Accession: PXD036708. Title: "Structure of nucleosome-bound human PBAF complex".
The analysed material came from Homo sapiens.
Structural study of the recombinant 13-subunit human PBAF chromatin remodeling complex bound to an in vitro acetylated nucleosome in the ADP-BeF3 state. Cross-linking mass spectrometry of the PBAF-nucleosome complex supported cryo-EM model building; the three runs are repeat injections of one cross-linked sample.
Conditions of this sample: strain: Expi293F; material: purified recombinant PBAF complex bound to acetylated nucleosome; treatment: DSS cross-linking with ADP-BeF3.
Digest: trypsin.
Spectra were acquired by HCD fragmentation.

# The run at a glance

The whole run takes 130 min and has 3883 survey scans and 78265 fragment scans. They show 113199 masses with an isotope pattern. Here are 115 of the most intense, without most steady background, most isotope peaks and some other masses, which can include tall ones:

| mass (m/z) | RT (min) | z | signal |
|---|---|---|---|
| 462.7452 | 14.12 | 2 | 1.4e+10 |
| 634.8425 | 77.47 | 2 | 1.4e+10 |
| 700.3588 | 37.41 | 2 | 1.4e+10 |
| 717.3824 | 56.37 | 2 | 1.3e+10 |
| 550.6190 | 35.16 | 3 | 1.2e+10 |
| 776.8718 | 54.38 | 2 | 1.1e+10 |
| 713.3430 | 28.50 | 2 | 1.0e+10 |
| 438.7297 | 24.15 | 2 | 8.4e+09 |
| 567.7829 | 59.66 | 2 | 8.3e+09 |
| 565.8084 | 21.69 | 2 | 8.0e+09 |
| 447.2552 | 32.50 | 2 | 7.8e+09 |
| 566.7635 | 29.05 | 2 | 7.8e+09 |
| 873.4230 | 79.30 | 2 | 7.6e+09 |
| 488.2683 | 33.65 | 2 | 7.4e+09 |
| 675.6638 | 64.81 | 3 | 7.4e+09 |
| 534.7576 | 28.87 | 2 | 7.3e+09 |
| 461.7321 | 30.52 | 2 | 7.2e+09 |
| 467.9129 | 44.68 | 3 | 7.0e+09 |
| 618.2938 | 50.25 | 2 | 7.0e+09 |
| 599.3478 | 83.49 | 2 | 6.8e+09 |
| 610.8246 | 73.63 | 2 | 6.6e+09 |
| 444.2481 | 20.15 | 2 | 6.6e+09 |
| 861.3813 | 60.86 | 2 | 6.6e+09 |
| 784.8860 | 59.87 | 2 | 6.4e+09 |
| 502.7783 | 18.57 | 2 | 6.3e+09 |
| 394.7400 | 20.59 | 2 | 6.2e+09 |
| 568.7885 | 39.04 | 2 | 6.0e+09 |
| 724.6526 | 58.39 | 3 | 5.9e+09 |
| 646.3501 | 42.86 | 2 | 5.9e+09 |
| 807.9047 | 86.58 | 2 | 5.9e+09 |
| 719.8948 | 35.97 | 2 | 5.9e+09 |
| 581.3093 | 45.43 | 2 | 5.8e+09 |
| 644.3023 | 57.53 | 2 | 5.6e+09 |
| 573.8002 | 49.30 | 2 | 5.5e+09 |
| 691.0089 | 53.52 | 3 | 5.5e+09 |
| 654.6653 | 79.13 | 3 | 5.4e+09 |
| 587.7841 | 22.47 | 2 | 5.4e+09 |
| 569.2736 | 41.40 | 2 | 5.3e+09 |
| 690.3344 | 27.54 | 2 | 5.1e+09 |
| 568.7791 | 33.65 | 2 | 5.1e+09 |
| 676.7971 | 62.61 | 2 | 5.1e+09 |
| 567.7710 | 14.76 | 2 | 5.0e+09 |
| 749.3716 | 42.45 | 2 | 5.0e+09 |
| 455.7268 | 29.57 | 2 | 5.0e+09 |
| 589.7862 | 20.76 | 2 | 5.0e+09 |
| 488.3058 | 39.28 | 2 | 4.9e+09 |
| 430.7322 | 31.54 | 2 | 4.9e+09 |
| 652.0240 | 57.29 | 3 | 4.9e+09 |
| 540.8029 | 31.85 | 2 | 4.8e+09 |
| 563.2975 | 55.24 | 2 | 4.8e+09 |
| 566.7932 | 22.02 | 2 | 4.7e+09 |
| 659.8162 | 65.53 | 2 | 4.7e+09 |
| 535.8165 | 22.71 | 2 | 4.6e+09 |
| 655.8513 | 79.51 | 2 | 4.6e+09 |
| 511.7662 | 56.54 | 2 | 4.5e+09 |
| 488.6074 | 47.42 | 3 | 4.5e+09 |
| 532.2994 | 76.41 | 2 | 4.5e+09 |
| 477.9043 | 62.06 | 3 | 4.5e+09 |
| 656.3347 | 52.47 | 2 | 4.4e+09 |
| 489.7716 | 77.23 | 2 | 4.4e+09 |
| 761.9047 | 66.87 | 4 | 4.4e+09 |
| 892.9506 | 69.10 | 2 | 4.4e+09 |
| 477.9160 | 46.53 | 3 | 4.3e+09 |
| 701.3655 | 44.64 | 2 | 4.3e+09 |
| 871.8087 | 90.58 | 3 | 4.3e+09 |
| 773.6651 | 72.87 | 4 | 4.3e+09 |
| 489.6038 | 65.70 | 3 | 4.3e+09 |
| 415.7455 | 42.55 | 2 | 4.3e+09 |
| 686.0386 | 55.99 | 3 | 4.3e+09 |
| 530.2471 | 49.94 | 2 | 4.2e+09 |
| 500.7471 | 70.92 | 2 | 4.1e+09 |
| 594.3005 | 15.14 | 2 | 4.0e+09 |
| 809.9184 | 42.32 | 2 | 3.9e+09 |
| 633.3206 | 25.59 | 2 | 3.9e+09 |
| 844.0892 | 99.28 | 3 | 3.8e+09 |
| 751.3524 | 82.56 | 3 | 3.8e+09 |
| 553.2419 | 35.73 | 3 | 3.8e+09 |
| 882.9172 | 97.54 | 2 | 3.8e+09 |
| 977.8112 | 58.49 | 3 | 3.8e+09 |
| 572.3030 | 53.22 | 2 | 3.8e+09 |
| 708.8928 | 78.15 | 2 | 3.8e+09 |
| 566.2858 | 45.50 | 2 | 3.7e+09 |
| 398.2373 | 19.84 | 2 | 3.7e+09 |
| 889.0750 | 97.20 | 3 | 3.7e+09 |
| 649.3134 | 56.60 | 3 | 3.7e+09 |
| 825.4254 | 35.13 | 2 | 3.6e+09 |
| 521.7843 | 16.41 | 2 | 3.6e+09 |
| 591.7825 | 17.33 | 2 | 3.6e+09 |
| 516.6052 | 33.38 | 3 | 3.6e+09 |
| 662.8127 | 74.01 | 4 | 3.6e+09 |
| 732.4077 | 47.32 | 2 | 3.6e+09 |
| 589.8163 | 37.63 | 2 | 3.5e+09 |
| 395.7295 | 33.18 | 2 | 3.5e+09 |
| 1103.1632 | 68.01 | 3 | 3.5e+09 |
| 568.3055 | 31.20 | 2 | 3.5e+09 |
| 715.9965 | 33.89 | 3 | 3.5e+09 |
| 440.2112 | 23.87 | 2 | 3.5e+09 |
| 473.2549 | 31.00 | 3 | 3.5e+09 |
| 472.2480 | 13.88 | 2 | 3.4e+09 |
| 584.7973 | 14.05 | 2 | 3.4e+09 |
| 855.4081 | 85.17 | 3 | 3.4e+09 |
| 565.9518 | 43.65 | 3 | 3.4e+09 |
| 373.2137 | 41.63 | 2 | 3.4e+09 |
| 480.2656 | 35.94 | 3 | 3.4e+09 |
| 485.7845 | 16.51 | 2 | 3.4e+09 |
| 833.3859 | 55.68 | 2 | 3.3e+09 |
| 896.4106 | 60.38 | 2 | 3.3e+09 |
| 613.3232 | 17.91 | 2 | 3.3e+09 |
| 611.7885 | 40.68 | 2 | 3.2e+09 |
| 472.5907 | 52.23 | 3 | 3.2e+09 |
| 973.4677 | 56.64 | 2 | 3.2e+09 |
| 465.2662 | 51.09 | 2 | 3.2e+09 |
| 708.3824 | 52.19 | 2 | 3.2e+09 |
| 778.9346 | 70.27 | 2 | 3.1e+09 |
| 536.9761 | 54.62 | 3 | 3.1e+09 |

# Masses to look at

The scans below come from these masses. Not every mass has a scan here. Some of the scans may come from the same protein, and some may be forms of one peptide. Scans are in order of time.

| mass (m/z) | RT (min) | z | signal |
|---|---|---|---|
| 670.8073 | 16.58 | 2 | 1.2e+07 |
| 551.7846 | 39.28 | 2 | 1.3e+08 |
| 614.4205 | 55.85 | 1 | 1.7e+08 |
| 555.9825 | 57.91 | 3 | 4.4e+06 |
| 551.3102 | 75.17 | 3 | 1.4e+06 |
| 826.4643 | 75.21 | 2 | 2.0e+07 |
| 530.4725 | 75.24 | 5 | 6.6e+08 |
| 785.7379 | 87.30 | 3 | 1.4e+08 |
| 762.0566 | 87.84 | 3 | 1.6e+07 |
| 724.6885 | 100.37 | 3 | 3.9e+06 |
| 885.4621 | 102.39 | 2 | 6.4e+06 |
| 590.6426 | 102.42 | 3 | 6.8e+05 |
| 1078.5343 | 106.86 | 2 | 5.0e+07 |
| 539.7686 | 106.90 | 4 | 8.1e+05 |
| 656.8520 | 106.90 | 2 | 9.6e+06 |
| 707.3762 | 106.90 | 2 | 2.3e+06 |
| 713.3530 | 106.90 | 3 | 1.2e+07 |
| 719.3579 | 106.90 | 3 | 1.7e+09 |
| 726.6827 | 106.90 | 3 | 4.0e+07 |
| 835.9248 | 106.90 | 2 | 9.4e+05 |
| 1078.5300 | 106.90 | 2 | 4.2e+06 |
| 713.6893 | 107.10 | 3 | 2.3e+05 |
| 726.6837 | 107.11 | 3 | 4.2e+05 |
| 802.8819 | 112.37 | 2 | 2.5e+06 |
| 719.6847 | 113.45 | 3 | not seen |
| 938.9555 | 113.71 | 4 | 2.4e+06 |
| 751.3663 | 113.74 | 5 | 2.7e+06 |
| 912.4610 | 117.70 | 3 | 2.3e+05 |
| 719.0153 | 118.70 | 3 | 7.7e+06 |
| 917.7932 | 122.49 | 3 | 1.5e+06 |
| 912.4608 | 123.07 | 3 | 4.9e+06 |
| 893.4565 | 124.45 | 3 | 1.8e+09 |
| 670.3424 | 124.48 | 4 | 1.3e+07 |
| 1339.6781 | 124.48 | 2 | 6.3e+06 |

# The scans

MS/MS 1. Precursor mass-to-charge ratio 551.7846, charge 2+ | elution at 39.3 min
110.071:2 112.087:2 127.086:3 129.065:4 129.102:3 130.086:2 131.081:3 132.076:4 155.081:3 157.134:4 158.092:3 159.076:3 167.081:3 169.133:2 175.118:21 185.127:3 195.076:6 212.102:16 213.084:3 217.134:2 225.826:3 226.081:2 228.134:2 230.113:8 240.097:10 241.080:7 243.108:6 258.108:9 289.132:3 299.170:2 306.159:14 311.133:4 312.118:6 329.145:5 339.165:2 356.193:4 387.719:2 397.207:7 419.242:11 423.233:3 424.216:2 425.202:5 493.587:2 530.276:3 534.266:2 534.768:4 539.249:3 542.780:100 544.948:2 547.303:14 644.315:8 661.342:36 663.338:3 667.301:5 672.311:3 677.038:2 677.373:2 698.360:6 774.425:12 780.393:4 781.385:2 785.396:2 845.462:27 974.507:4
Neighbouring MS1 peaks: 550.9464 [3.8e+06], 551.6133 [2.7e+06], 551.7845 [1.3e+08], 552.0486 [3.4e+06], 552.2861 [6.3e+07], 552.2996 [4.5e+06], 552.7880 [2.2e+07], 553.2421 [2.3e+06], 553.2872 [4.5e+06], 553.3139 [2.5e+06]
Best hit: QEALNQLMR, 99%
Explained peaks: 112.09 = immonium R-NH3, 157.13 = int(AL-CO), 158.09 = y(1)-NH3, 175.12 = y(1), 185.13 = int(AL), 228.13 = int(LN), 230.11 = a(2), 240.10 = b(2)-H2O, 241.08 = b(2)-NH3, 243.11 = int(NQ), 258.11 = b(2), 289.13 = y(2)-NH3, 299.17 = int(ALN), 306.16 = y(2), 311.13 = b(3)-H2O, 312.12 = b(3)-NH3, 329.15 = b(3), 356.19 = int(LNQ), 387.72 = y(6)++, 419.24 = y(3), 423.23 = y(7)++, 424.22 = b(4)-H2O, 425.20 = b(4)-NH3, 530.28 = y(4)-NH3, 539.25 = b(5)-NH3, 542.78 = precursor-H2O++, 547.30 = y(4), 644.32 = y(5)-NH3, 661.34 = y(5), 667.30 = b(6)-NH3, 774.43 = y(6), 780.39 = b(7)-NH3, 845.46 = y(7), 974.51 = y(8)

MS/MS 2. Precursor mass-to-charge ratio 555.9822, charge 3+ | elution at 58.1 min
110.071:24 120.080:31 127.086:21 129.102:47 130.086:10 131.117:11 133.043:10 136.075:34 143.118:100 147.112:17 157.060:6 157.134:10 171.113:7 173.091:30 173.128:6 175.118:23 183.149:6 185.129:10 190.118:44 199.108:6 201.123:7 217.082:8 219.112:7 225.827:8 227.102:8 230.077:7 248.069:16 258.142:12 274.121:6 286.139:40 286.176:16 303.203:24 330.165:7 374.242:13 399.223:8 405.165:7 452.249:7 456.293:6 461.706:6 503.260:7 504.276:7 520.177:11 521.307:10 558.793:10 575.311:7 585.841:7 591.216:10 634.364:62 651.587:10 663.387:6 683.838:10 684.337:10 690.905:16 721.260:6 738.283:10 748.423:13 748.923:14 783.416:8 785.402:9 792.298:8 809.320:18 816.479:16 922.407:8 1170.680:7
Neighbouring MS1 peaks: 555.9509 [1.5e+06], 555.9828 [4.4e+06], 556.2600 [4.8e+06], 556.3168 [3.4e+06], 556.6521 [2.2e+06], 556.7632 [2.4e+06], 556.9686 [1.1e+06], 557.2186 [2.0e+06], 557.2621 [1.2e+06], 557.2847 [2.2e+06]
Best hit: (+57.02)-LDLPPEKPLTSSLAK, 35% / anything else, 65%
Explained peaks: 129.10 = y(1)-H2O, 130.09 = y(1)-NH3, 143.12 = a(1), 147.11 = y(1), 171.11 = b(1), 201.12 = y(2)-NH3, 258.14 = a(2), 286.14 = b(2), 399.22 = b(3), 452.25 = int(PPEK), 575.31 = b(5)-H2O, 585.84 = y(11)++, 634.36 = y(12)++, 690.91 = y(13)++, 748.42 = y(14)++, 748.92 = y(14)++ M+1, 816.48 = y(8), 1170.68 = y(11)

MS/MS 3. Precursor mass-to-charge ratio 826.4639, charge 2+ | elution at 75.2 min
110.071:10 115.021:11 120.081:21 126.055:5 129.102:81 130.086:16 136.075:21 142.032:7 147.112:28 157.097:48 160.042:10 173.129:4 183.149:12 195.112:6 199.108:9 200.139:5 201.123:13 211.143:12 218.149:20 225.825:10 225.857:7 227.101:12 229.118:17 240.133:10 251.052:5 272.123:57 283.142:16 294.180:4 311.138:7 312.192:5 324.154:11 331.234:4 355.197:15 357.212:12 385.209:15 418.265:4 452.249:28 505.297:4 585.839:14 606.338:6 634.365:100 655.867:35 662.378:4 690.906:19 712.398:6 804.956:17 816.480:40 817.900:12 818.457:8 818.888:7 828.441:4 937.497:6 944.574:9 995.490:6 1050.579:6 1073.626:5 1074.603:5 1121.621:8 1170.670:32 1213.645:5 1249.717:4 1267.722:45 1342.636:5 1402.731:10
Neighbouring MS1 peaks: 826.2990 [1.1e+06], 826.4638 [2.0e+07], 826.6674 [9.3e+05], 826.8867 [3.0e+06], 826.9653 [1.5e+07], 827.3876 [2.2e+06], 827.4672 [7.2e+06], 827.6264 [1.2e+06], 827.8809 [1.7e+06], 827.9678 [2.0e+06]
Best hit: (+43.01)-LDLPPEKPLTSSLAK, 90%
Explained peaks: 129.10 = a(1), 130.09 = y(1)-NH3, 147.11 = y(1), 157.10 = b(1), 183.15 = int(LP-CO), 195.11 = int(PP), 199.11 = int(PE-CO), 200.14 = y(2)-H2O, 201.12 = y(2)-NH3, 211.14 = int(LP), 218.15 = y(2), 227.10 = int(PE), 229.12 = int(DL), 272.12 = b(2), 294.18 = int(PLT-H2O), 312.19 = int(PLT), 324.15 = int(PPE), 331.23 = y(3), 355.20 = int(PEK), 357.21 = a(3), 385.21 = b(3), 418.27 = y(4), 452.25 = int(PPEK), 505.30 = y(5), 585.84 = y(11)++, 634.37 = y(12)++, 690.91 = y(13)++, 816.48 = y(8), 944.57 = y(9), 1073.63 = y(10), 1170.67 = y(11), 1249.72 = y(12)-H2O, 1267.72 = y(12)

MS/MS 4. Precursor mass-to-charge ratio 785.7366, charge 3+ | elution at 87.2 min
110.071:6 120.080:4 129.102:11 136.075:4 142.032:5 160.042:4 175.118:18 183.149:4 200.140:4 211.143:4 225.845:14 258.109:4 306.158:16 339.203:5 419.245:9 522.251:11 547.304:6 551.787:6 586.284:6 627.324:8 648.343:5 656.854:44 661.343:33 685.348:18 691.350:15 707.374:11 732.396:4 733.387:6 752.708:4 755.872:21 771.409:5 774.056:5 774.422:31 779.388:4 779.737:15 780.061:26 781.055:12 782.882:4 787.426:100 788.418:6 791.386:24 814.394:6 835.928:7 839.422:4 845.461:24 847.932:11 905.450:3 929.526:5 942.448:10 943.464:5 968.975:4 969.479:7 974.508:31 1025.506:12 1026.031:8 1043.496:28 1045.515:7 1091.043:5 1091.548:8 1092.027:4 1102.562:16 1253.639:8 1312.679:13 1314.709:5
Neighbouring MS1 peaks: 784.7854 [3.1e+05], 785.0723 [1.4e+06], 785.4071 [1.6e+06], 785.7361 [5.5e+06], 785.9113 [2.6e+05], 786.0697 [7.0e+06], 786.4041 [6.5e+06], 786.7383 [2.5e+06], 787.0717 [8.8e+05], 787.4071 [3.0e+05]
Against scan 1, this peptide measures about 1252.63 Da heavier. Recurring here: scan 1's y(1), y(2), y(3), y(4), y(5), y(6), y(7) and y(8).
Best hit: AKQEEVEQTPLQEALNQLMR, 99%
Explained peaks: 175.12 = y(1), 183.15 = int(PL-CO), 200.14 = b(2), 211.14 = int(PL), 258.11 = int(QE), 306.16 = y(2), 339.20 = int(PLQ), 419.25 = y(3), 522.25 = b(9)++, 547.30 = y(4), 551.79 = y(9)++, 586.28 = b(5), 627.32 = b(11)++, 648.34 = y(11)-NH3++, 656.85 = y(11)++, 661.34 = y(5), 685.35 = b(6), 691.35 = b(12)++, 707.37 = y(12)++, 755.87 = b(13)++, 771.41 = y(13)++, 774.42 = y(6), 779.74 = precursor-H2O+++, 780.06 = precursor-NH3+++, 782.88 = b(14)-NH3++, 791.39 = b(14)++, 814.39 = b(7), 835.93 = y(14)++, 839.42 = b(15)-NH3++, 845.46 = y(7), 847.93 = b(15)++, 942.45 = b(8), 968.98 = b(17)++, 969.48 = b(17)++ M+1, 974.51 = y(8), 1025.51 = b(18)++, 1043.50 = b(9), 1091.04 = b(19)++, 1091.55 = b(19)++ M+1, 1102.56 = y(9), 1253.64 = b(11), 1312.68 = y(11)

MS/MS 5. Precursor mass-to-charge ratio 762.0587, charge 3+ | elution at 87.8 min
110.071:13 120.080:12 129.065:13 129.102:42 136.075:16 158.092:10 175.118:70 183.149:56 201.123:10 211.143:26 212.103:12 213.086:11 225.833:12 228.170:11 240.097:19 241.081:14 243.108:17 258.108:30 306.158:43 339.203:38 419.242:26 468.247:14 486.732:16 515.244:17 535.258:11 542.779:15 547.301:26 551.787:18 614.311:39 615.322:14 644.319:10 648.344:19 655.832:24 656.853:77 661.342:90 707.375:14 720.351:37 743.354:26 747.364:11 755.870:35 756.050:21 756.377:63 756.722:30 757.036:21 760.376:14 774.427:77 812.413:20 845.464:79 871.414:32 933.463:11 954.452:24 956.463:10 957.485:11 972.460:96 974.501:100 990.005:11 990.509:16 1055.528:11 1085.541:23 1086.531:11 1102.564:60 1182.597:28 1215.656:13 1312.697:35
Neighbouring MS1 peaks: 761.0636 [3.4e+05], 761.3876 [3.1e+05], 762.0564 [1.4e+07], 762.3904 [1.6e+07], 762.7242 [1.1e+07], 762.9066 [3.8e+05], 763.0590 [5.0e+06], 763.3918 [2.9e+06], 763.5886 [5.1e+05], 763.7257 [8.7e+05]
Against scan 4, this peptide measures about 71.03 Da lighter. Shared peaks include scan 4's y(6), y(7), y(8), y(9), y(9)++, y(11), y(11)++ and y(12)++. Shifted by that mass: scan 4's b(5) to 515.24 (b(4) here), b(6) to 614.31 (b(5) here), b(7) to 743.35 (b(6) here), b(8) to 871.41 (b(7) here), b(9) to 972.46 (b(8) here).
Best hit: KQEEVEQTPLQEALNQLMR, 90%
Explained peaks: 120.08 = b(2)-H2O++, 158.09 = y(1)-NH3, 175.12 = y(1), 183.15 = int(PL-CO), 211.14 = int(PL), 240.10 = int(QE-H2O), 243.11 = int(NQ), 258.11 = int(QE), 306.16 = y(2), 339.20 = int(PLQ), 419.24 = y(3), 468.25 = int(PLQE), 486.73 = b(8)++, 515.24 = b(4), 535.26 = b(9)++, 542.78 = y(9)-H2O++, 547.30 = y(4), 551.79 = y(9)++, 614.31 = b(5), 644.32 = y(5)-NH3, 648.34 = y(11)-NH3++, 655.83 = b(11)++, 656.85 = y(11)++, 661.34 = y(5), 707.38 = y(12)++, 720.35 = b(12)++, 743.35 = b(6), 747.36 = b(13)-NH3++, 755.87 = b(13)++, 756.05 = precursor-H2O+++, 756.38 = precursor-NH3+++, 774.43 = y(6), 812.41 = b(14)++, 845.46 = y(7), 871.41 = b(7), 933.46 = b(16)++, 954.45 = b(8)-H2O, 957.49 = y(8)-NH3, 972.46 = b(8), 974.50 = y(8), 990.01 = b(17)++, 990.51 = b(17)++ M+1, 1055.53 = b(18)++, 1085.54 = y(9)-NH3, 1102.56 = y(9), 1182.60 = b(10), 1215.66 = y(10), 1312.70 = y(11)

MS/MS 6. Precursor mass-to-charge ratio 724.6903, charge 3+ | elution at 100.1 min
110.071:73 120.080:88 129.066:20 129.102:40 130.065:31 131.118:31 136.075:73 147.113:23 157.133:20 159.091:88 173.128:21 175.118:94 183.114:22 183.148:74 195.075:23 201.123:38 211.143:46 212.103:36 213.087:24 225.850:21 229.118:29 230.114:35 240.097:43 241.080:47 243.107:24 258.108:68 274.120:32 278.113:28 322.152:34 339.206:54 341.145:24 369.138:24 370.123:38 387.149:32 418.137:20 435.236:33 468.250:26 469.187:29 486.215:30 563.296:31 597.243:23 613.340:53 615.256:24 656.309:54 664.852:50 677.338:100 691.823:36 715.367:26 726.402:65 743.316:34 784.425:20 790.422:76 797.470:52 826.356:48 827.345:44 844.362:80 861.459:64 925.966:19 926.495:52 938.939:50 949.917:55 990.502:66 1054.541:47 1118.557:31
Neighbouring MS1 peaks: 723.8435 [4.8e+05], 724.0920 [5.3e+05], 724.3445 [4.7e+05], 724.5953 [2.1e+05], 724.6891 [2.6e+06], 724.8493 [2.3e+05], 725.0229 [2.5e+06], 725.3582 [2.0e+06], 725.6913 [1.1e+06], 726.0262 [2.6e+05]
Best hit: QEEVEQTPLQEALNQLM(+15.99)R, 99%
Explained peaks: 175.12 = y(1), 183.15 = int(PL-CO), 201.12 = int(EV-CO), 211.14 = int(PL), 229.12 = int(EV), 230.11 = a(2), 240.10 = b(2)-H2O, 241.08 = b(2)-NH3, 243.11 = int(NQ), 258.11 = b(2), 322.15 = y(2), 369.14 = b(3)-H2O, 370.12 = b(3)-NH3, 387.15 = b(3), 435.24 = y(3), 469.19 = b(4)-NH3, 486.22 = b(4), 563.30 = y(4), 597.24 = b(5)-H2O, 613.34 = y(5)-CH4SO, 615.26 = b(5), 664.85 = y(11)++, 677.34 = y(5), 715.37 = y(12)++, 743.32 = b(6), 790.42 = y(6), 826.36 = b(7)-H2O, 827.35 = b(7)-NH3, 844.36 = b(7), 861.46 = y(7), 990.50 = y(8), 1118.56 = y(9)

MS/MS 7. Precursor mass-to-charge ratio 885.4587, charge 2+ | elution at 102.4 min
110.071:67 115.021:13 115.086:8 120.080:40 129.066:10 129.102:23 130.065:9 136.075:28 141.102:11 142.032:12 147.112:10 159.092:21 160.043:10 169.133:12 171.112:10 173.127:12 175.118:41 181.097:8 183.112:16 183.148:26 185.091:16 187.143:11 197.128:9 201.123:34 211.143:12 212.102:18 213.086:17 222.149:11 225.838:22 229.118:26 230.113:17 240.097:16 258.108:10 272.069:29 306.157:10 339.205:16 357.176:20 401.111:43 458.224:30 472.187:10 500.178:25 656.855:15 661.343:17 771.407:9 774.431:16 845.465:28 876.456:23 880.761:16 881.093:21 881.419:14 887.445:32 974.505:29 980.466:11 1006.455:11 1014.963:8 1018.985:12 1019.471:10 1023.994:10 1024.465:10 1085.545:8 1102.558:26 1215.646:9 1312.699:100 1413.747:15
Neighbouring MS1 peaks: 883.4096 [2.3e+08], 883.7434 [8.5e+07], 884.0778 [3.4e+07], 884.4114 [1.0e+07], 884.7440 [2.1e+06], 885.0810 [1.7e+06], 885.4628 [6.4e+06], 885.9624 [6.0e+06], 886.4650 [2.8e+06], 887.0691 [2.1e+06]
Against scan 5, the neutral mass is about 514.25 Da lighter. The peaks in common include scan 5's y(5), y(6), y(7), y(8), y(9), y(10), y(11) and y(11)++.
Best hit: VEQTPLQEALNQLMR, 99%
Explained peaks: 175.12 = y(1), 201.12 = a(2), 229.12 = b(2), 306.16 = y(2), 357.18 = b(3), 458.22 = b(4), 656.86 = y(11)++, 661.34 = y(5), 771.41 = y(13)++, 774.43 = y(6), 845.47 = y(7), 876.46 = precursor-H2O++, 974.51 = y(8), 1085.55 = y(9)-NH3, 1102.56 = y(9), 1215.65 = y(10), 1312.70 = y(11), 1413.75 = y(12)

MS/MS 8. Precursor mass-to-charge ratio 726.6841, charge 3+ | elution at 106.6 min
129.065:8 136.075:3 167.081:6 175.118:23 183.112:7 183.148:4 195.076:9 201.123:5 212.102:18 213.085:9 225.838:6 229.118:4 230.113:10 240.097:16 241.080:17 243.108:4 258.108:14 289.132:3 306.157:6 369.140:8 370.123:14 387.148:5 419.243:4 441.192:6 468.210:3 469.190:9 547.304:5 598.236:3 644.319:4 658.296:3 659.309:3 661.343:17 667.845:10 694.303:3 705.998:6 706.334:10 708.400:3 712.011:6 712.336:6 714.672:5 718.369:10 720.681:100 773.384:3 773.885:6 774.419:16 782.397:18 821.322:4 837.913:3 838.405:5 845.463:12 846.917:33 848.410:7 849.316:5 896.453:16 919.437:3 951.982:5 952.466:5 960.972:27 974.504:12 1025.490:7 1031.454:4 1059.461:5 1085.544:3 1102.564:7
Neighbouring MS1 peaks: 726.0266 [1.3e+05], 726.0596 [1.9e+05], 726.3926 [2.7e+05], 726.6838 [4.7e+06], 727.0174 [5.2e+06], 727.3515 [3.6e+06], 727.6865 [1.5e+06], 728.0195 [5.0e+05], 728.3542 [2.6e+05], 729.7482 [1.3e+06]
Best hit: no peptide assigned

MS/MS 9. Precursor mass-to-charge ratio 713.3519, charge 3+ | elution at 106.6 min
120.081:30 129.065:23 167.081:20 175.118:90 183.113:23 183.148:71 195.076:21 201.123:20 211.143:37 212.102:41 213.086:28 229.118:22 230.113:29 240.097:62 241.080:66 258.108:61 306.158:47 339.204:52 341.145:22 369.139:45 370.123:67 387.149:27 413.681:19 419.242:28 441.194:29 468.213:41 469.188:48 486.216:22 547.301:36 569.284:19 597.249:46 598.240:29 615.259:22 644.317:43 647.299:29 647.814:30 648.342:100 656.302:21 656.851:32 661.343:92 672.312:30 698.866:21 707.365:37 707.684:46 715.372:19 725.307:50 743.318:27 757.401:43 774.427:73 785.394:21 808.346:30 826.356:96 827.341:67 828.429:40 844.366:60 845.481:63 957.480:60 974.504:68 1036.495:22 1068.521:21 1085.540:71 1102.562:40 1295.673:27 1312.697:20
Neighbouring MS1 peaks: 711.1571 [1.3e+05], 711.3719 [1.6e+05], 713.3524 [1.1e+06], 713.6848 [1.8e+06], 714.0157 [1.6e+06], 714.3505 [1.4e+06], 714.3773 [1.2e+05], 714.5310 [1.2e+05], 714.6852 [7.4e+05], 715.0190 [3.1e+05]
Best hit: unidentified

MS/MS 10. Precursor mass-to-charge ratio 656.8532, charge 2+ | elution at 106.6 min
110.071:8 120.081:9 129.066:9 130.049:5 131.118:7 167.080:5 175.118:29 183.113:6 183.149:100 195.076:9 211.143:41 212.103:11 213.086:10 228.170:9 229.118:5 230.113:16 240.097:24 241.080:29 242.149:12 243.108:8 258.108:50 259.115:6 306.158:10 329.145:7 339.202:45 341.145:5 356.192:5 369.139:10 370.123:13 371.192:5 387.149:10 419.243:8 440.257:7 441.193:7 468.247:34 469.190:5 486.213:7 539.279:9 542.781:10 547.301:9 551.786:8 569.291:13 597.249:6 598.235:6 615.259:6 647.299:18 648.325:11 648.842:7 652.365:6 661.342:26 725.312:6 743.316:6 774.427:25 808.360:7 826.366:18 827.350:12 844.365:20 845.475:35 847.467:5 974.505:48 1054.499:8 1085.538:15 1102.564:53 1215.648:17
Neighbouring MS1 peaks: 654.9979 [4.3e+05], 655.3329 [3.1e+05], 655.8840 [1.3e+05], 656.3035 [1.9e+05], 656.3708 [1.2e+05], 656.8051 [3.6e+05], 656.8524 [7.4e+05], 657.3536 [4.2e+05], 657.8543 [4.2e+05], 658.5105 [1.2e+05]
Against scan 1, this peptide measures about 210.14 Da heavier. Shared peaks include scan 1's y(1), y(2), y(3), y(4), y(5), y(6) and y(8). Shifted by that mass: that scan's b(2) to 468.25 (b(4) here), b(3) to 539.28 (b(5) here).
Best hit: PLQEALNQLMR, 99%
Explained peaks: 175.12 = y(1), 183.15 = a(2), 211.14 = b(2), 230.11 = int(QE-CO), 240.10 = int(QE-H2O), 242.15 = int(LQ), 243.11 = int(NQ), 258.11 = int(QE), 306.16 = y(2), 329.15 = int(QEA), 339.20 = b(3), 356.19 = int(LNQ), 371.19 = int(LQE), 419.24 = y(3), 468.25 = b(4), 539.28 = b(5), 542.78 = y(9)-H2O++, 547.30 = y(4), 551.79 = y(9)++, 652.37 = b(6), 661.34 = y(5), 774.43 = y(6), 974.51 = y(8), 1085.54 = y(9)-NH3, 1102.56 = y(9), 1215.65 = y(10)

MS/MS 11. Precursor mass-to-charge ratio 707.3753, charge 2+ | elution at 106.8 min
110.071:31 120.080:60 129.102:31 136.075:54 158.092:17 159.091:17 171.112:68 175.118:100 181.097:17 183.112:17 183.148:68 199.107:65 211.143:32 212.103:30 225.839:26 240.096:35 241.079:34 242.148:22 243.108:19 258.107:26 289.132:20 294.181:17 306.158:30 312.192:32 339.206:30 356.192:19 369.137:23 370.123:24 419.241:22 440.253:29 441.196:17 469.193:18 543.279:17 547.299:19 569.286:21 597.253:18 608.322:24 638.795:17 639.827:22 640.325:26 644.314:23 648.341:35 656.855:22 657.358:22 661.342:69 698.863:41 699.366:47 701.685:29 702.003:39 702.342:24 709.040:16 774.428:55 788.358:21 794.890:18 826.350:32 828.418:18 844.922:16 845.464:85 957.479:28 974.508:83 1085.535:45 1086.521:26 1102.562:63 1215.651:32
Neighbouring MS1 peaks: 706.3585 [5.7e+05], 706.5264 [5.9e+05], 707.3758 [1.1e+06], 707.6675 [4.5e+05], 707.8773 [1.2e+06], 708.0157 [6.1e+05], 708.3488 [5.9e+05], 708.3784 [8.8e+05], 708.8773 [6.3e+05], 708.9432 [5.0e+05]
Against scan 10, the neutral mass is about 101.04 Da heavier. The two peak together, so the shorter may have broken off the longer in the ion source. The peaks in common include scan 10's y(2), y(3), y(4), y(5), y(6), y(8), y(9) and y(10). Moved by the same mass: that scan's b(2) to 312.19 (b(3) here), b(3) to 440.25 (b(4) here), b(4) to 569.29 (b(5) here), b(5) to 640.33 (b(6) here).
Best hit: TPLQEALNQLMR, 99%
Explained peaks: 158.09 = y(1)-NH3, 171.11 = a(2), 175.12 = y(1), 181.10 = b(2)-H2O, 183.15 = int(PL-CO), 199.11 = b(2), 211.14 = int(PL), 240.10 = int(QE-H2O), 242.15 = int(LQ), 243.11 = int(NQ), 258.11 = int(QE), 289.13 = y(2)-NH3, 294.18 = b(3)-H2O, 306.16 = y(2), 312.19 = b(3), 356.19 = int(LNQ), 419.24 = y(3), 440.25 = b(4), 543.28 = y(9)-NH3++, 547.30 = y(4), 569.29 = b(5), 608.32 = y(10)++, 640.33 = b(6), 644.31 = y(5)-NH3, 648.34 = y(11)-NH3++, 656.86 = y(11)++, 657.36 = y(11)++ M+1, 661.34 = y(5), 698.86 = precursor-NH3++, 699.37 = precursor-NH3++ M+1, 774.43 = y(6), 845.46 = y(7), 957.48 = y(8)-NH3, 974.51 = y(8), 1085.54 = y(9)-NH3, 1102.56 = y(9), 1215.65 = y(10)

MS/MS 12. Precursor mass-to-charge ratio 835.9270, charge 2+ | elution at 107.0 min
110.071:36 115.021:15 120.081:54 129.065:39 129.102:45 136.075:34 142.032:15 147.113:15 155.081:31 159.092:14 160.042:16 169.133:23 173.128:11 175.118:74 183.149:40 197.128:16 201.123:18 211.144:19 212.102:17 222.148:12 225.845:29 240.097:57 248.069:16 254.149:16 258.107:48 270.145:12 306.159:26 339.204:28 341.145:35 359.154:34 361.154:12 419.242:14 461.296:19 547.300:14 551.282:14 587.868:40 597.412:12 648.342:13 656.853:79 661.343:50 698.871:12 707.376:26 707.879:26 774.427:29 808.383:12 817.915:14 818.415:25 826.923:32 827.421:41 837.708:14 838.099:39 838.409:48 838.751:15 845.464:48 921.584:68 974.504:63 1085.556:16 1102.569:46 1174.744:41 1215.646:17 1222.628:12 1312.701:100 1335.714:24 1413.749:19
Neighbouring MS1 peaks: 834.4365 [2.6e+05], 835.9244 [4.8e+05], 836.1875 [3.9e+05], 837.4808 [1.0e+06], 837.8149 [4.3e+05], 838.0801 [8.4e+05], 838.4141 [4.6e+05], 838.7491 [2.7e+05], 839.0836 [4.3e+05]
Against scan 7, the neutral mass is about 99.06 Da lighter. The peaks in common include scan 7's y(6), y(7), y(8), y(9), y(10), y(11), y(11)++ and y(12). Moved by the same mass: that scan's b(3) to 258.11 (b(2) here), b(4) to 359.15 (b(3) here).
Best hit: EQTPLQEALNQLMR, 99%
Explained peaks: 175.12 = y(1), 183.15 = int(PL-CO), 211.14 = int(PL), 240.10 = b(2)-H2O, 258.11 = b(2), 306.16 = y(2), 339.20 = int(PLQ), 341.15 = b(3)-H2O, 359.15 = b(3), 419.24 = y(3), 547.30 = y(4), 551.28 = b(5)-H2O, 648.34 = y(11)-NH3++, 656.85 = y(11)++, 661.34 = y(5), 698.87 = y(12)-NH3++, 707.38 = y(12)++, 707.88 = y(12)++ M+1, 774.43 = y(6), 808.38 = b(7)-H2O, 826.92 = precursor-H2O++, 827.42 = precursor-NH3++, 845.46 = y(7), 974.50 = y(8), 1102.57 = y(9), 1215.65 = y(10), 1312.70 = y(11), 1413.75 = y(12)

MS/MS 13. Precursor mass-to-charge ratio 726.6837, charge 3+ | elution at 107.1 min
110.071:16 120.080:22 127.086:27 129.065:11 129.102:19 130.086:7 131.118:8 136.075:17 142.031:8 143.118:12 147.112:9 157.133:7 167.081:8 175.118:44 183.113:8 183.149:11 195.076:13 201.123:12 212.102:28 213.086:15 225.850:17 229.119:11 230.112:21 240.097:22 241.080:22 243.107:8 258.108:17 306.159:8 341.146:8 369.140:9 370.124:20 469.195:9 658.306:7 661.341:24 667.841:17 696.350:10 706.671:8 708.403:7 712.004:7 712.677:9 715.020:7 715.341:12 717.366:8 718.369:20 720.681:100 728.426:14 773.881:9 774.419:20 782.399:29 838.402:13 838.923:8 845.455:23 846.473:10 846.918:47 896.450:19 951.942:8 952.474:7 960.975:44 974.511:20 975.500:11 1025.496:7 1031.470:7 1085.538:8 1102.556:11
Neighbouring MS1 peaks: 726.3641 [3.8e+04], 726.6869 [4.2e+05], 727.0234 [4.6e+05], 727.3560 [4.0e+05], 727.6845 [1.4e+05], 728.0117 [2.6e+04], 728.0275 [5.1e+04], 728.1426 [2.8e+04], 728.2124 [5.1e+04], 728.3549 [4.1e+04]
Best hit: unassigned

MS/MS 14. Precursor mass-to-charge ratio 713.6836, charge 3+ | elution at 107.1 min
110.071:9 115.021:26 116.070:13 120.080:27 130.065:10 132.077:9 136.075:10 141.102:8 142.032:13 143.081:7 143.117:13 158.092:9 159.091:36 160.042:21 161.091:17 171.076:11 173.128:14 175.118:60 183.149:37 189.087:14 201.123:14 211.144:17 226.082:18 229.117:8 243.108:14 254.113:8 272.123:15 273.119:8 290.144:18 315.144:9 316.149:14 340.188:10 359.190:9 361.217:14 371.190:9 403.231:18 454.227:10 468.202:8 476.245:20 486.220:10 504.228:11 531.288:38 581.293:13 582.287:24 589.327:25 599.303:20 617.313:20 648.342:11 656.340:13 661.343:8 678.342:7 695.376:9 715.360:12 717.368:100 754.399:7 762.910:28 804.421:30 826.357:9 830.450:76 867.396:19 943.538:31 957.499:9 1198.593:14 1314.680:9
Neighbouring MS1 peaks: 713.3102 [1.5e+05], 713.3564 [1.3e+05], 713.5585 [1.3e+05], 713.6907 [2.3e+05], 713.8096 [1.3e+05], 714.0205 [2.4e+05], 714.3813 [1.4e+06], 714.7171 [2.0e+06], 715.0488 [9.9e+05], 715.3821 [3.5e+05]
Best hit: QEEVEQTPLQ(-17.03)EALNQLMR, 30% / anything else, 70%
Explained peaks: 158.09 = y(1)-NH3, 175.12 = y(1), 468.20 = b(4)-H2O, 486.22 = b(4), 648.34 = y(11)++, 661.34 = y(5), 826.36 = b(7)-H2O

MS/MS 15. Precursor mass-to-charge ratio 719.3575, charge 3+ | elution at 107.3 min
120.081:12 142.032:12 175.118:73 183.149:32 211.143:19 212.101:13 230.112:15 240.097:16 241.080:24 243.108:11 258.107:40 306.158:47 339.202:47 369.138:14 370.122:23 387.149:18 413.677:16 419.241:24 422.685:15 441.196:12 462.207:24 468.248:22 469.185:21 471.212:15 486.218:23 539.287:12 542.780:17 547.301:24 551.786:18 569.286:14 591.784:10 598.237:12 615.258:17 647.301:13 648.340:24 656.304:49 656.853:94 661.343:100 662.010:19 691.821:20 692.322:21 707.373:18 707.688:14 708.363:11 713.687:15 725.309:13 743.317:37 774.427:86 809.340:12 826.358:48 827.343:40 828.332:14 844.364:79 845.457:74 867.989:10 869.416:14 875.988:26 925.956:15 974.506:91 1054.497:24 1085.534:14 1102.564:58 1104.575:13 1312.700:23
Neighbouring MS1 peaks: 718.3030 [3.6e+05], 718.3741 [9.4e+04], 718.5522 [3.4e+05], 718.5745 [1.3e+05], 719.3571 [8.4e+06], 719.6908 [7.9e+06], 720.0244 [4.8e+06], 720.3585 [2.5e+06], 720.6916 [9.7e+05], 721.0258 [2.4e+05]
Against scan 6, the neutral mass is about 16.00 Da lighter. The peaks in common include that scan's b(2), b(3), b(4), b(5), b(6), b(7) and y(1). Moved by the same mass: that scan's y(2) to 306.16, y(3) to 419.24, y(4) to 547.30, y(5) to 661.34, y(6) to 774.43.
Best hit: QEEVEQTPLQEALNQLMR, 99%
Explained peaks: 175.12 = y(1), 183.15 = int(PL-CO), 211.14 = int(PL), 230.11 = a(2), 240.10 = b(2)-H2O, 241.08 = b(2)-NH3, 243.11 = int(NQ), 258.11 = b(2), 306.16 = y(2), 339.20 = int(PLQ), 369.14 = b(3)-H2O, 370.12 = b(3)-NH3, 387.15 = b(3), 419.24 = y(3), 486.22 = b(4), 542.78 = y(9)-H2O++, 547.30 = y(4), 551.79 = y(9)++, 598.24 = b(5)-NH3, 615.26 = b(5), 648.34 = y(11)-NH3++, 656.85 = y(11)++, 661.34 = y(5), 707.37 = y(12)++, 713.69 = precursor-NH3+++, 725.31 = b(6)-H2O, 743.32 = b(6), 774.43 = y(6), 826.36 = b(7)-H2O, 827.34 = b(7)-NH3, 844.36 = b(7), 845.46 = y(7), 974.51 = y(8), 1054.50 = b(9), 1085.53 = y(9)-NH3, 1102.56 = y(9), 1312.70 = y(11)

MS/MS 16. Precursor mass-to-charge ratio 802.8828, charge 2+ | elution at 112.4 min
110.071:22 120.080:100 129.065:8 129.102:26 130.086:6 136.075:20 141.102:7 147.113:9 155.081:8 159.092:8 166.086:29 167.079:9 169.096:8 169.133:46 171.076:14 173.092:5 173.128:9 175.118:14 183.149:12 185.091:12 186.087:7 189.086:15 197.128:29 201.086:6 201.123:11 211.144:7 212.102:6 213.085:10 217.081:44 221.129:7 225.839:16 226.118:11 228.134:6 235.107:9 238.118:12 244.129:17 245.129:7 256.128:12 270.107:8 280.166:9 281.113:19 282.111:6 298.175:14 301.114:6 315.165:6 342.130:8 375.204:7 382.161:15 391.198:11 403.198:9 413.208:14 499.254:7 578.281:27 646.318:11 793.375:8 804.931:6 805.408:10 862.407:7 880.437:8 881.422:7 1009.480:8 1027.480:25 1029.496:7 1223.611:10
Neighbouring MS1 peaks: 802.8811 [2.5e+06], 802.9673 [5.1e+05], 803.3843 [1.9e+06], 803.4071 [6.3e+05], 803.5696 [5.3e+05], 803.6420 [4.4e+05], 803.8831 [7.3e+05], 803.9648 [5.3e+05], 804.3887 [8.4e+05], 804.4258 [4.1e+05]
Best hit: KDPSAFFSFPVTDF, 99%
Explained peaks: 120.08 = immonium F, 166.09 = y(1), 226.12 = b(2)-H2O, 238.12 = int(PSA-H2O), 244.13 = b(2), 256.13 = int(PSA), 280.17 = int(PVT-H2O), 281.11 = y(2), 298.18 = int(PVT), 382.16 = y(3), 403.20 = int(PSAF), 499.25 = b(5), 578.28 = y(5), 646.32 = b(6), 793.38 = b(7), 862.41 = b(8)-H2O, 1009.48 = b(9)-H2O, 1027.48 = b(9), 1223.61 = b(11)

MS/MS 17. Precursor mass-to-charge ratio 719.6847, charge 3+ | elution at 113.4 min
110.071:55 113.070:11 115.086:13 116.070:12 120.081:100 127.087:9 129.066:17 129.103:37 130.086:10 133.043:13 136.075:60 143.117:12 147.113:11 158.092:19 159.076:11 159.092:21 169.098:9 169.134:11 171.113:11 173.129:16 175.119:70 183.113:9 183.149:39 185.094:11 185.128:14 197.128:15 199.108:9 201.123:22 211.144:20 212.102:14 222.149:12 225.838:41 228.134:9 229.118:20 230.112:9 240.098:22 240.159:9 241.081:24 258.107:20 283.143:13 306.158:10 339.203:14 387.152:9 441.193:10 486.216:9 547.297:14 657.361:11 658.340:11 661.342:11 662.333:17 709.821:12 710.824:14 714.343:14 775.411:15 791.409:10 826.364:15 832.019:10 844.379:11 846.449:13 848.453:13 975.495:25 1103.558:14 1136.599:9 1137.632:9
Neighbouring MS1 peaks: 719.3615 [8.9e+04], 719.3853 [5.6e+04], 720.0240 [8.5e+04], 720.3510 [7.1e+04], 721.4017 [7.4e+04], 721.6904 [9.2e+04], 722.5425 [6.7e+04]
Relative to scan 15, the neutral mass is about 0.98 Da heavier. The peaks in common include that scan's b(2), b(3), b(4), b(7), y(1), y(2) and y(4). Moved by the same mass: that scan's y(5) to 662.33, y(6) to 775.41, y(7) to 846.45, y(8) to 975.50, y(9) to 1103.56.
Best hit: QEEVEQTPLQEALN(+0.98)QLMR, 98%
Explained peaks: 158.09 = y(1)-NH3, 175.12 = y(1), 230.11 = a(2), 240.10 = b(2)-H2O, 241.08 = b(2)-NH3, 258.11 = b(2), 306.16 = y(2), 339.20 = int(PLQ), 387.15 = b(3), 486.22 = b(4), 547.30 = y(4), 657.36 = y(11)++, 662.33 = y(5), 775.41 = y(6), 826.36 = b(7)-H2O, 844.38 = b(7), 846.45 = y(7), 975.50 = y(8), 1103.56 = y(9)

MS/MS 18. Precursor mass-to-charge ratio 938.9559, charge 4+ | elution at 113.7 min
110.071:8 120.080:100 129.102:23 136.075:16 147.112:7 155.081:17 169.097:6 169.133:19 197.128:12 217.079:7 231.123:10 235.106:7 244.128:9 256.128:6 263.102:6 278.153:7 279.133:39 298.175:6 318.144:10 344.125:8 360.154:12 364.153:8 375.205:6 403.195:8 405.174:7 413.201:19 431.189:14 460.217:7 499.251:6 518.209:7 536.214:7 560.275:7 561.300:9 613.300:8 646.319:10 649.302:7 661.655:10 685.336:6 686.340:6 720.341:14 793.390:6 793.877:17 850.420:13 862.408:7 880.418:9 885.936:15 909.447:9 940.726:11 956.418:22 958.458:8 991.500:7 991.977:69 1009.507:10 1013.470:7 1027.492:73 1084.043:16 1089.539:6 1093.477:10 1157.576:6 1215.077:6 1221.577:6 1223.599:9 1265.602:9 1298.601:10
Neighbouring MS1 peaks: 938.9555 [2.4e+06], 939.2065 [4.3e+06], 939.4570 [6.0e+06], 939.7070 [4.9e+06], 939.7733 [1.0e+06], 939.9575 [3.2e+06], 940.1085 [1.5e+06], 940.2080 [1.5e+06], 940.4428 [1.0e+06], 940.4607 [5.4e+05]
Relative to scan 16, the neutral mass is about 2148.04 Da heavier. Shared peaks include that scan's b(2), b(5), b(6), b(7), b(9) and b(11).
Best hit: KDPSAFFSFPVTDFIAPGYSMIIKHPMDFSTMK, 99%
Explained peaks: 110.07 = immonium H, 120.08 = immonium F, 129.10 = y(1)-H2O, 136.08 = immonium Y, 147.11 = y(1), 155.08 = int(PG), 169.10 = int(AP), 169.13 = int(PV-CO), 197.13 = int(PV), 235.11 = int(FS), 244.13 = b(2), 256.13 = int(PSA), 263.10 = int(DF), 278.15 = y(2), 298.18 = int(PVT), 318.14 = int(PGY), 344.13 = int(PMD), 403.20 = int(PSAF), 405.17 = int(PGYS), 413.20 = int(PVTD), 499.25 = b(5), 536.21 = int(PGYSM), 613.30 = y(5), 646.32 = b(6), 649.30 = int(PGYSMI), 661.66 = y(17)+++, 685.34 = y(18)+++, 720.34 = b(13)++, 793.39 = b(7), 793.88 = b(14)++, 850.42 = b(15)++, 862.41 = b(8)-H2O, 880.42 = b(8), 885.94 = b(16)++, 909.45 = y(24)+++, 956.42 = y(8), 991.98 = y(17)++, 1027.49 = b(9), 1084.04 = y(19)++, 1093.48 = y(9), 1157.58 = y(20)++, 1215.08 = y(21)++, 1221.58 = y(10), 1223.60 = b(11), 1265.60 = y(22)++

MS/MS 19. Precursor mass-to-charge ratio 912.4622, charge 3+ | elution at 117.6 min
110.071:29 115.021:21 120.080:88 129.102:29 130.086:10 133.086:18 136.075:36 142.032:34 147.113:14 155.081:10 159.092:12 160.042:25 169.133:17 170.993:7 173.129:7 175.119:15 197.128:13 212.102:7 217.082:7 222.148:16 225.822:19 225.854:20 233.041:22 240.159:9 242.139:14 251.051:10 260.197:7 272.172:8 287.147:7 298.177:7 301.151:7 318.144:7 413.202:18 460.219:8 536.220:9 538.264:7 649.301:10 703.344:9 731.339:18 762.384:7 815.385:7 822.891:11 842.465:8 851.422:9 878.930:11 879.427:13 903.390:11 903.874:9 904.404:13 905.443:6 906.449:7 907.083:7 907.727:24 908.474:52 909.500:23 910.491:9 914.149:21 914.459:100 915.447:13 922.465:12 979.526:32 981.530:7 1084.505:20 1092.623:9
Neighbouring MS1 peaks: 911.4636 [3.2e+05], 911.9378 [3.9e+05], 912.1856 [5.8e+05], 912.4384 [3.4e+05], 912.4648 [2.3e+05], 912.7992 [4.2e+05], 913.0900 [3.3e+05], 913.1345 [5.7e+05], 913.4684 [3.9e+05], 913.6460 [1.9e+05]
Best hit: (+57.02)-KDPSAFFSFPVTDFIAPGYSMIIK, 15% / KD(+57.02)PSAFFSFPVTDFIAPGYSMIIK, 15% / K(+57.02)DPSAFFSFPVTDFIAPGYSMIIK, 10% / anything else, 60%
These differ only in where the modification sits.
Explained peaks (top candidate): 120.08 = immonium F, 129.10 = y(1)-H2O, 130.09 = y(1)-NH3, 136.08 = immonium Y, 147.11 = y(1), 260.20 = y(2), 298.18 = int(PVT), 301.15 = b(2), 318.14 = int(PGY), 413.20 = int(PVTD), 460.22 = b(8)-H2O++, 536.22 = int(PGYSM), 538.26 = b(5)-H2O, 649.30 = int(PGYSMI), 703.34 = b(6), 878.93 = b(15)++, 879.43 = b(15)++ M+1, 905.44 = b(16)-H2O++, 906.45 = precursor-H2O+++, 908.47 = y(8), 914.46 = b(16)++, 979.53 = y(9), 1084.51 = b(9), 1092.62 = y(10)

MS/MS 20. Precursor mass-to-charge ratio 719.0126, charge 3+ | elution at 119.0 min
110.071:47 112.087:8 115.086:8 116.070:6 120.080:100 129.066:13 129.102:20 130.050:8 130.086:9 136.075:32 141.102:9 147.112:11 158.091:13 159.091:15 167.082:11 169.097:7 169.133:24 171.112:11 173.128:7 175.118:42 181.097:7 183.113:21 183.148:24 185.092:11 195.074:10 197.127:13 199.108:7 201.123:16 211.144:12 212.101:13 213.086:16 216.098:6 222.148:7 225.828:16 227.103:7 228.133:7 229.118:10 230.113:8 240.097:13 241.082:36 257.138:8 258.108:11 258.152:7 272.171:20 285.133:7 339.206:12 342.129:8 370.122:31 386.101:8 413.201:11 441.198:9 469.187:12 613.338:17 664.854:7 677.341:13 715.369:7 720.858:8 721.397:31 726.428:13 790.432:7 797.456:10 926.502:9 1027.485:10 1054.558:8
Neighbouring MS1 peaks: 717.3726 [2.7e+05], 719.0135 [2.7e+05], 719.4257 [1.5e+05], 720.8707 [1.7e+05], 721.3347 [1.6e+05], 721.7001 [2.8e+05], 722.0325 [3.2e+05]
Against scan 6, this peptide measures about 17.03 Da lighter. The peaks in common include scan 6's y(1), y(5), y(6), y(11)++ and y(12)++. Moved by the same mass: that scan's b(2) to 241.08, b(3) to 370.12, b(4) to 469.19.
Best hit: (-17.03)-QEEVEQTPLQEALNQLM(+15.99)R, 90%
Explained peaks: 112.09 = immonium R-NH3, 158.09 = y(1)-NH3, 175.12 = y(1), 213.09 = a(2), 241.08 = b(2), 342.13 = a(3), 370.12 = b(3), 441.20 = a(4), 469.19 = b(4), 613.34 = y(5)-CH4SO, 664.85 = y(11)++, 677.34 = y(5), 715.37 = y(12)++, 726.43 = y(6)-CH4SO, 790.43 = y(6), 797.46 = y(7)-CH4SO, 926.50 = y(8)-CH4SO, 1054.56 = y(9)-CH4SO

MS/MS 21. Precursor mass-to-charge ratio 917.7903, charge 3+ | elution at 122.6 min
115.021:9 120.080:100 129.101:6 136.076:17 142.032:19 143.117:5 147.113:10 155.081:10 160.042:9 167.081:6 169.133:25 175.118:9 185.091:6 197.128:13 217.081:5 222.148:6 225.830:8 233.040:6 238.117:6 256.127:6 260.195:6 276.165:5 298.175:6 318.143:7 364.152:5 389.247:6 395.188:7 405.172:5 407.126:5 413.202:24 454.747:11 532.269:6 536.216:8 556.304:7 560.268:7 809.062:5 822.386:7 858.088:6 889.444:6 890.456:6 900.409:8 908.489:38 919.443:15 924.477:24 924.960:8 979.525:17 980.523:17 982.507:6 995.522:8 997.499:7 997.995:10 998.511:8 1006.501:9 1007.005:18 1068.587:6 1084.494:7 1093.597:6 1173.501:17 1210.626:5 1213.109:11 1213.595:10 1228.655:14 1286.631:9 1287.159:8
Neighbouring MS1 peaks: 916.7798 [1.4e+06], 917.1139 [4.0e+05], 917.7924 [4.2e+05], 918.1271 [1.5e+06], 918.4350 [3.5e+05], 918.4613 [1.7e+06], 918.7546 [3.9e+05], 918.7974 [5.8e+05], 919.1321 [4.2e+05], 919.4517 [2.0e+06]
Best hit: K(+57.02)DPSAFFSFPVTDFIAPGYSM(+15.99)IIK, 15% / KD(+57.02)PSAFFSFPVTDFIAPGYSM(+15.99)IIK, 10% / (+57.02)-KDPSAFFSFPVTDFIAPGYSM(+15.99)IIK, 10% / anything else, 65%
These differ only in where the modification sits.
Explained peaks (top candidate): 120.08 = immonium F, 129.10 = y(1)-H2O, 136.08 = immonium Y, 147.11 = y(1), 238.12 = int(PSA-H2O), 256.13 = int(PSA), 260.20 = y(2), 298.18 = int(PVT), 318.14 = int(PGY), 405.17 = int(PGYS), 413.20 = int(PVTD), 560.27 = int(PVTDF), 822.39 = b(14)++, 919.44 = b(8)-H2O, 924.48 = y(8), 995.52 = y(9), 1084.49 = b(9)

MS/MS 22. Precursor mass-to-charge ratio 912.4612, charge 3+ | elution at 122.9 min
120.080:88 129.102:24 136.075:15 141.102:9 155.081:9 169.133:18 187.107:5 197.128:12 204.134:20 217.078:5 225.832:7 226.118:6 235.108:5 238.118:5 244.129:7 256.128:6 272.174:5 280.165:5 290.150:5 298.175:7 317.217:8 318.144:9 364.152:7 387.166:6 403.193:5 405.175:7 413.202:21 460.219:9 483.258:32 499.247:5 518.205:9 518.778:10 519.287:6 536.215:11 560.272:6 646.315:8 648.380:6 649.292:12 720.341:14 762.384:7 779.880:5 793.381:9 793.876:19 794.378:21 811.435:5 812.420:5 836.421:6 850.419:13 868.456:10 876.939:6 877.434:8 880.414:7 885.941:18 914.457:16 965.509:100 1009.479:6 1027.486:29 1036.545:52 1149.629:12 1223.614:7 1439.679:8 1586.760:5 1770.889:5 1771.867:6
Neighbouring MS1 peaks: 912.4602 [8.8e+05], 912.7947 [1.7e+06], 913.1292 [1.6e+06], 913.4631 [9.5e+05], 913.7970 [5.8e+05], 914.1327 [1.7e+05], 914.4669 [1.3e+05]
Best hit: not identified

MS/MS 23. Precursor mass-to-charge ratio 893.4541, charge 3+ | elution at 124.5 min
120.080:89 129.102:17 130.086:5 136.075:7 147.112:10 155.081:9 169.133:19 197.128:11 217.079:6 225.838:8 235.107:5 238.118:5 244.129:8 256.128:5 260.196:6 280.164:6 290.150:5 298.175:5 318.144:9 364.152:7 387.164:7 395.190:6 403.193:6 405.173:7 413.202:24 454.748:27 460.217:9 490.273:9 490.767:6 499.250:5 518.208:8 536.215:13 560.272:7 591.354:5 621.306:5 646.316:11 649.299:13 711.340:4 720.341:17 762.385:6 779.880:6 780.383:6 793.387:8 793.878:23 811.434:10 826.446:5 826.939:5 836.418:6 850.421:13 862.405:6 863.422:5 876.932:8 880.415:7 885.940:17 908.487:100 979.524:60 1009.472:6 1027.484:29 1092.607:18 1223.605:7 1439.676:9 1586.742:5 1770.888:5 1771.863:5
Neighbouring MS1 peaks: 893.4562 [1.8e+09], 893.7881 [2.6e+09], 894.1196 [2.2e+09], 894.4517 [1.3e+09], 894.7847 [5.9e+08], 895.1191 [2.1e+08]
Against scan 16, this peptide measures about 1073.59 Da heavier. Recurring here: scan 16's b(2), b(5), b(6), b(7), b(9) and b(11).
Best hit: KDPSAFFSFPVTDFIAPGYSMIIK, 99%
Explained peaks: 120.08 = immonium F, 129.10 = y(1)-H2O, 130.09 = y(1)-NH3, 136.08 = immonium Y, 147.11 = y(1), 155.08 = int(PG), 169.13 = int(PV-CO), 197.13 = int(PV), 217.08 = int(TD), 235.11 = int(FS), 238.12 = int(PSA-H2O), 244.13 = b(2), 256.13 = int(PSA), 260.20 = y(2), 280.16 = int(PVT-H2O), 298.18 = int(PVT), 318.14 = int(PGY), 403.19 = int(PSAF), 405.17 = int(PGYS), 413.20 = int(PVTD), 454.75 = y(8)++, 499.25 = b(5), 536.22 = int(PGYSM), 560.27 = int(PVTDF), 591.35 = y(5), 646.32 = b(6), 649.30 = int(PGYSMI), 711.34 = b(13)-H2O++, 720.34 = b(13)++, 793.39 = b(7), 793.88 = b(14)++, 811.43 = y(7), 826.45 = y(15)++, 850.42 = b(15)++, 862.41 = b(8)-H2O, 876.93 = b(16)-H2O++, 880.42 = b(8), 885.94 = b(16)++, 908.49 = y(8), 979.52 = y(9), 1009.47 = b(9)-H2O, 1027.48 = b(9), 1092.61 = y(10), 1223.61 = b(11), 1439.68 = b(13), 1586.74 = b(14), 1770.89 = b(16)

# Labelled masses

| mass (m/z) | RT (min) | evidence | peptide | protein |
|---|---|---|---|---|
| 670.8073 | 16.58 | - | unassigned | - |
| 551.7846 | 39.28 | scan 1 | QEALNQLMR | BRD7 |
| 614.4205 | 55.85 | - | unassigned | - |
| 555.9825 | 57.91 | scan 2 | (+57.02)-LDLPPEKPLTSSLAK (only a guess) | BRD7, if the peptide is right |
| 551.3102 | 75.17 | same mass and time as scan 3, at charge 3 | (+43.01)-LDLPPEKPLTSSLAK | BRD7 |
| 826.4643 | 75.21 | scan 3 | (+43.01)-LDLPPEKPLTSSLAK | BRD7 |
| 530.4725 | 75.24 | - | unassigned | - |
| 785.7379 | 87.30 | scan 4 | AKQEEVEQTPLQEALNQLMR | BRD7 |
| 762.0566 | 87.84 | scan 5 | KQEEVEQTPLQEALNQLMR | BRD7 |
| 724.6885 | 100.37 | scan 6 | QEEVEQTPLQEALNQLM(+15.99)R | BRD7 |
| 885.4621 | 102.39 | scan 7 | VEQTPLQEALNQLMR | BRD7 |
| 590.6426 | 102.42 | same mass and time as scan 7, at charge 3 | VEQTPLQEALNQLMR | BRD7 |
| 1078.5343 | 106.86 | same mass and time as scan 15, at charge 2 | QEEVEQTPLQEALNQLMR | BRD7 |
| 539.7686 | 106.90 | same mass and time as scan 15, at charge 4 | QEEVEQTPLQEALNQLMR | BRD7 |
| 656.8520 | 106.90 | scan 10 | PLQEALNQLMR | BRD7 |
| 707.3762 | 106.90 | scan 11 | TPLQEALNQLMR | BRD7 |
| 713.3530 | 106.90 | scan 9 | unassigned | - |
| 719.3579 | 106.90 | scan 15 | QEEVEQTPLQEALNQLMR | BRD7 |
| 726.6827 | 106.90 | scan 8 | unassigned | - |
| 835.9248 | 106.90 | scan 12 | EQTPLQEALNQLMR | BRD7 |
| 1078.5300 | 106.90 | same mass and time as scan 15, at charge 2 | QEEVEQTPLQEALNQLMR | BRD7 |
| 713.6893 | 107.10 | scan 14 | QEEVEQTPLQ(-17.03)EALNQLMR (only a guess) | BRD7, if the peptide is right |
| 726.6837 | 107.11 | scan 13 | unassigned | - |
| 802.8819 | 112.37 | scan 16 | KDPSAFFSFPVTDF | BRD7 |
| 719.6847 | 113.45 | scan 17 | QEEVEQTPLQEALN(+0.98)QLMR | BRD7 |
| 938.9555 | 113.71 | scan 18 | KDPSAFFSFPVTDFIAPGYSMIIKHPMDFSTMK | BRD7 |
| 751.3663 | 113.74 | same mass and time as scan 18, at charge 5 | KDPSAFFSFPVTDFIAPGYSMIIKHPMDFSTMK | BRD7 |
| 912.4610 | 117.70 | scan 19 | (+57.02)-KDPSAFFSFPVTDFIAPGYSMIIK (only a guess) | BRD7, if the peptide is right |
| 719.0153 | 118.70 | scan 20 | (-17.03)-QEEVEQTPLQEALNQLM(+15.99)R | BRD7 |
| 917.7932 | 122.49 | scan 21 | K(+57.02)DPSAFFSFPVTDFIAPGYSM(+15.99)IIK (only a guess) | BRD7, if the peptide is right |
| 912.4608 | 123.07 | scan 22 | unassigned | - |
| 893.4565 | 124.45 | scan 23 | KDPSAFFSFPVTDFIAPGYSMIIK | BRD7 |
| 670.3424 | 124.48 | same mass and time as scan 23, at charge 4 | KDPSAFFSFPVTDFIAPGYSMIIK | BRD7 |
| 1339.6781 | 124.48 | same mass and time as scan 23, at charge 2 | KDPSAFFSFPVTDFIAPGYSMIIK | BRD7 |

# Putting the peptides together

- Scans 1, 3, 4, 5, 6, 7, 10, 11, 12, 15, 16, 17, 18, 20 and 23: 12 peptides of Bromodomain-containing protein 7 (BRD7, Q9NPI1). These scans cover residues 113-145 and 150-182 of its 651 residues. Scans 2, 14, 19 and 21 may belong here too.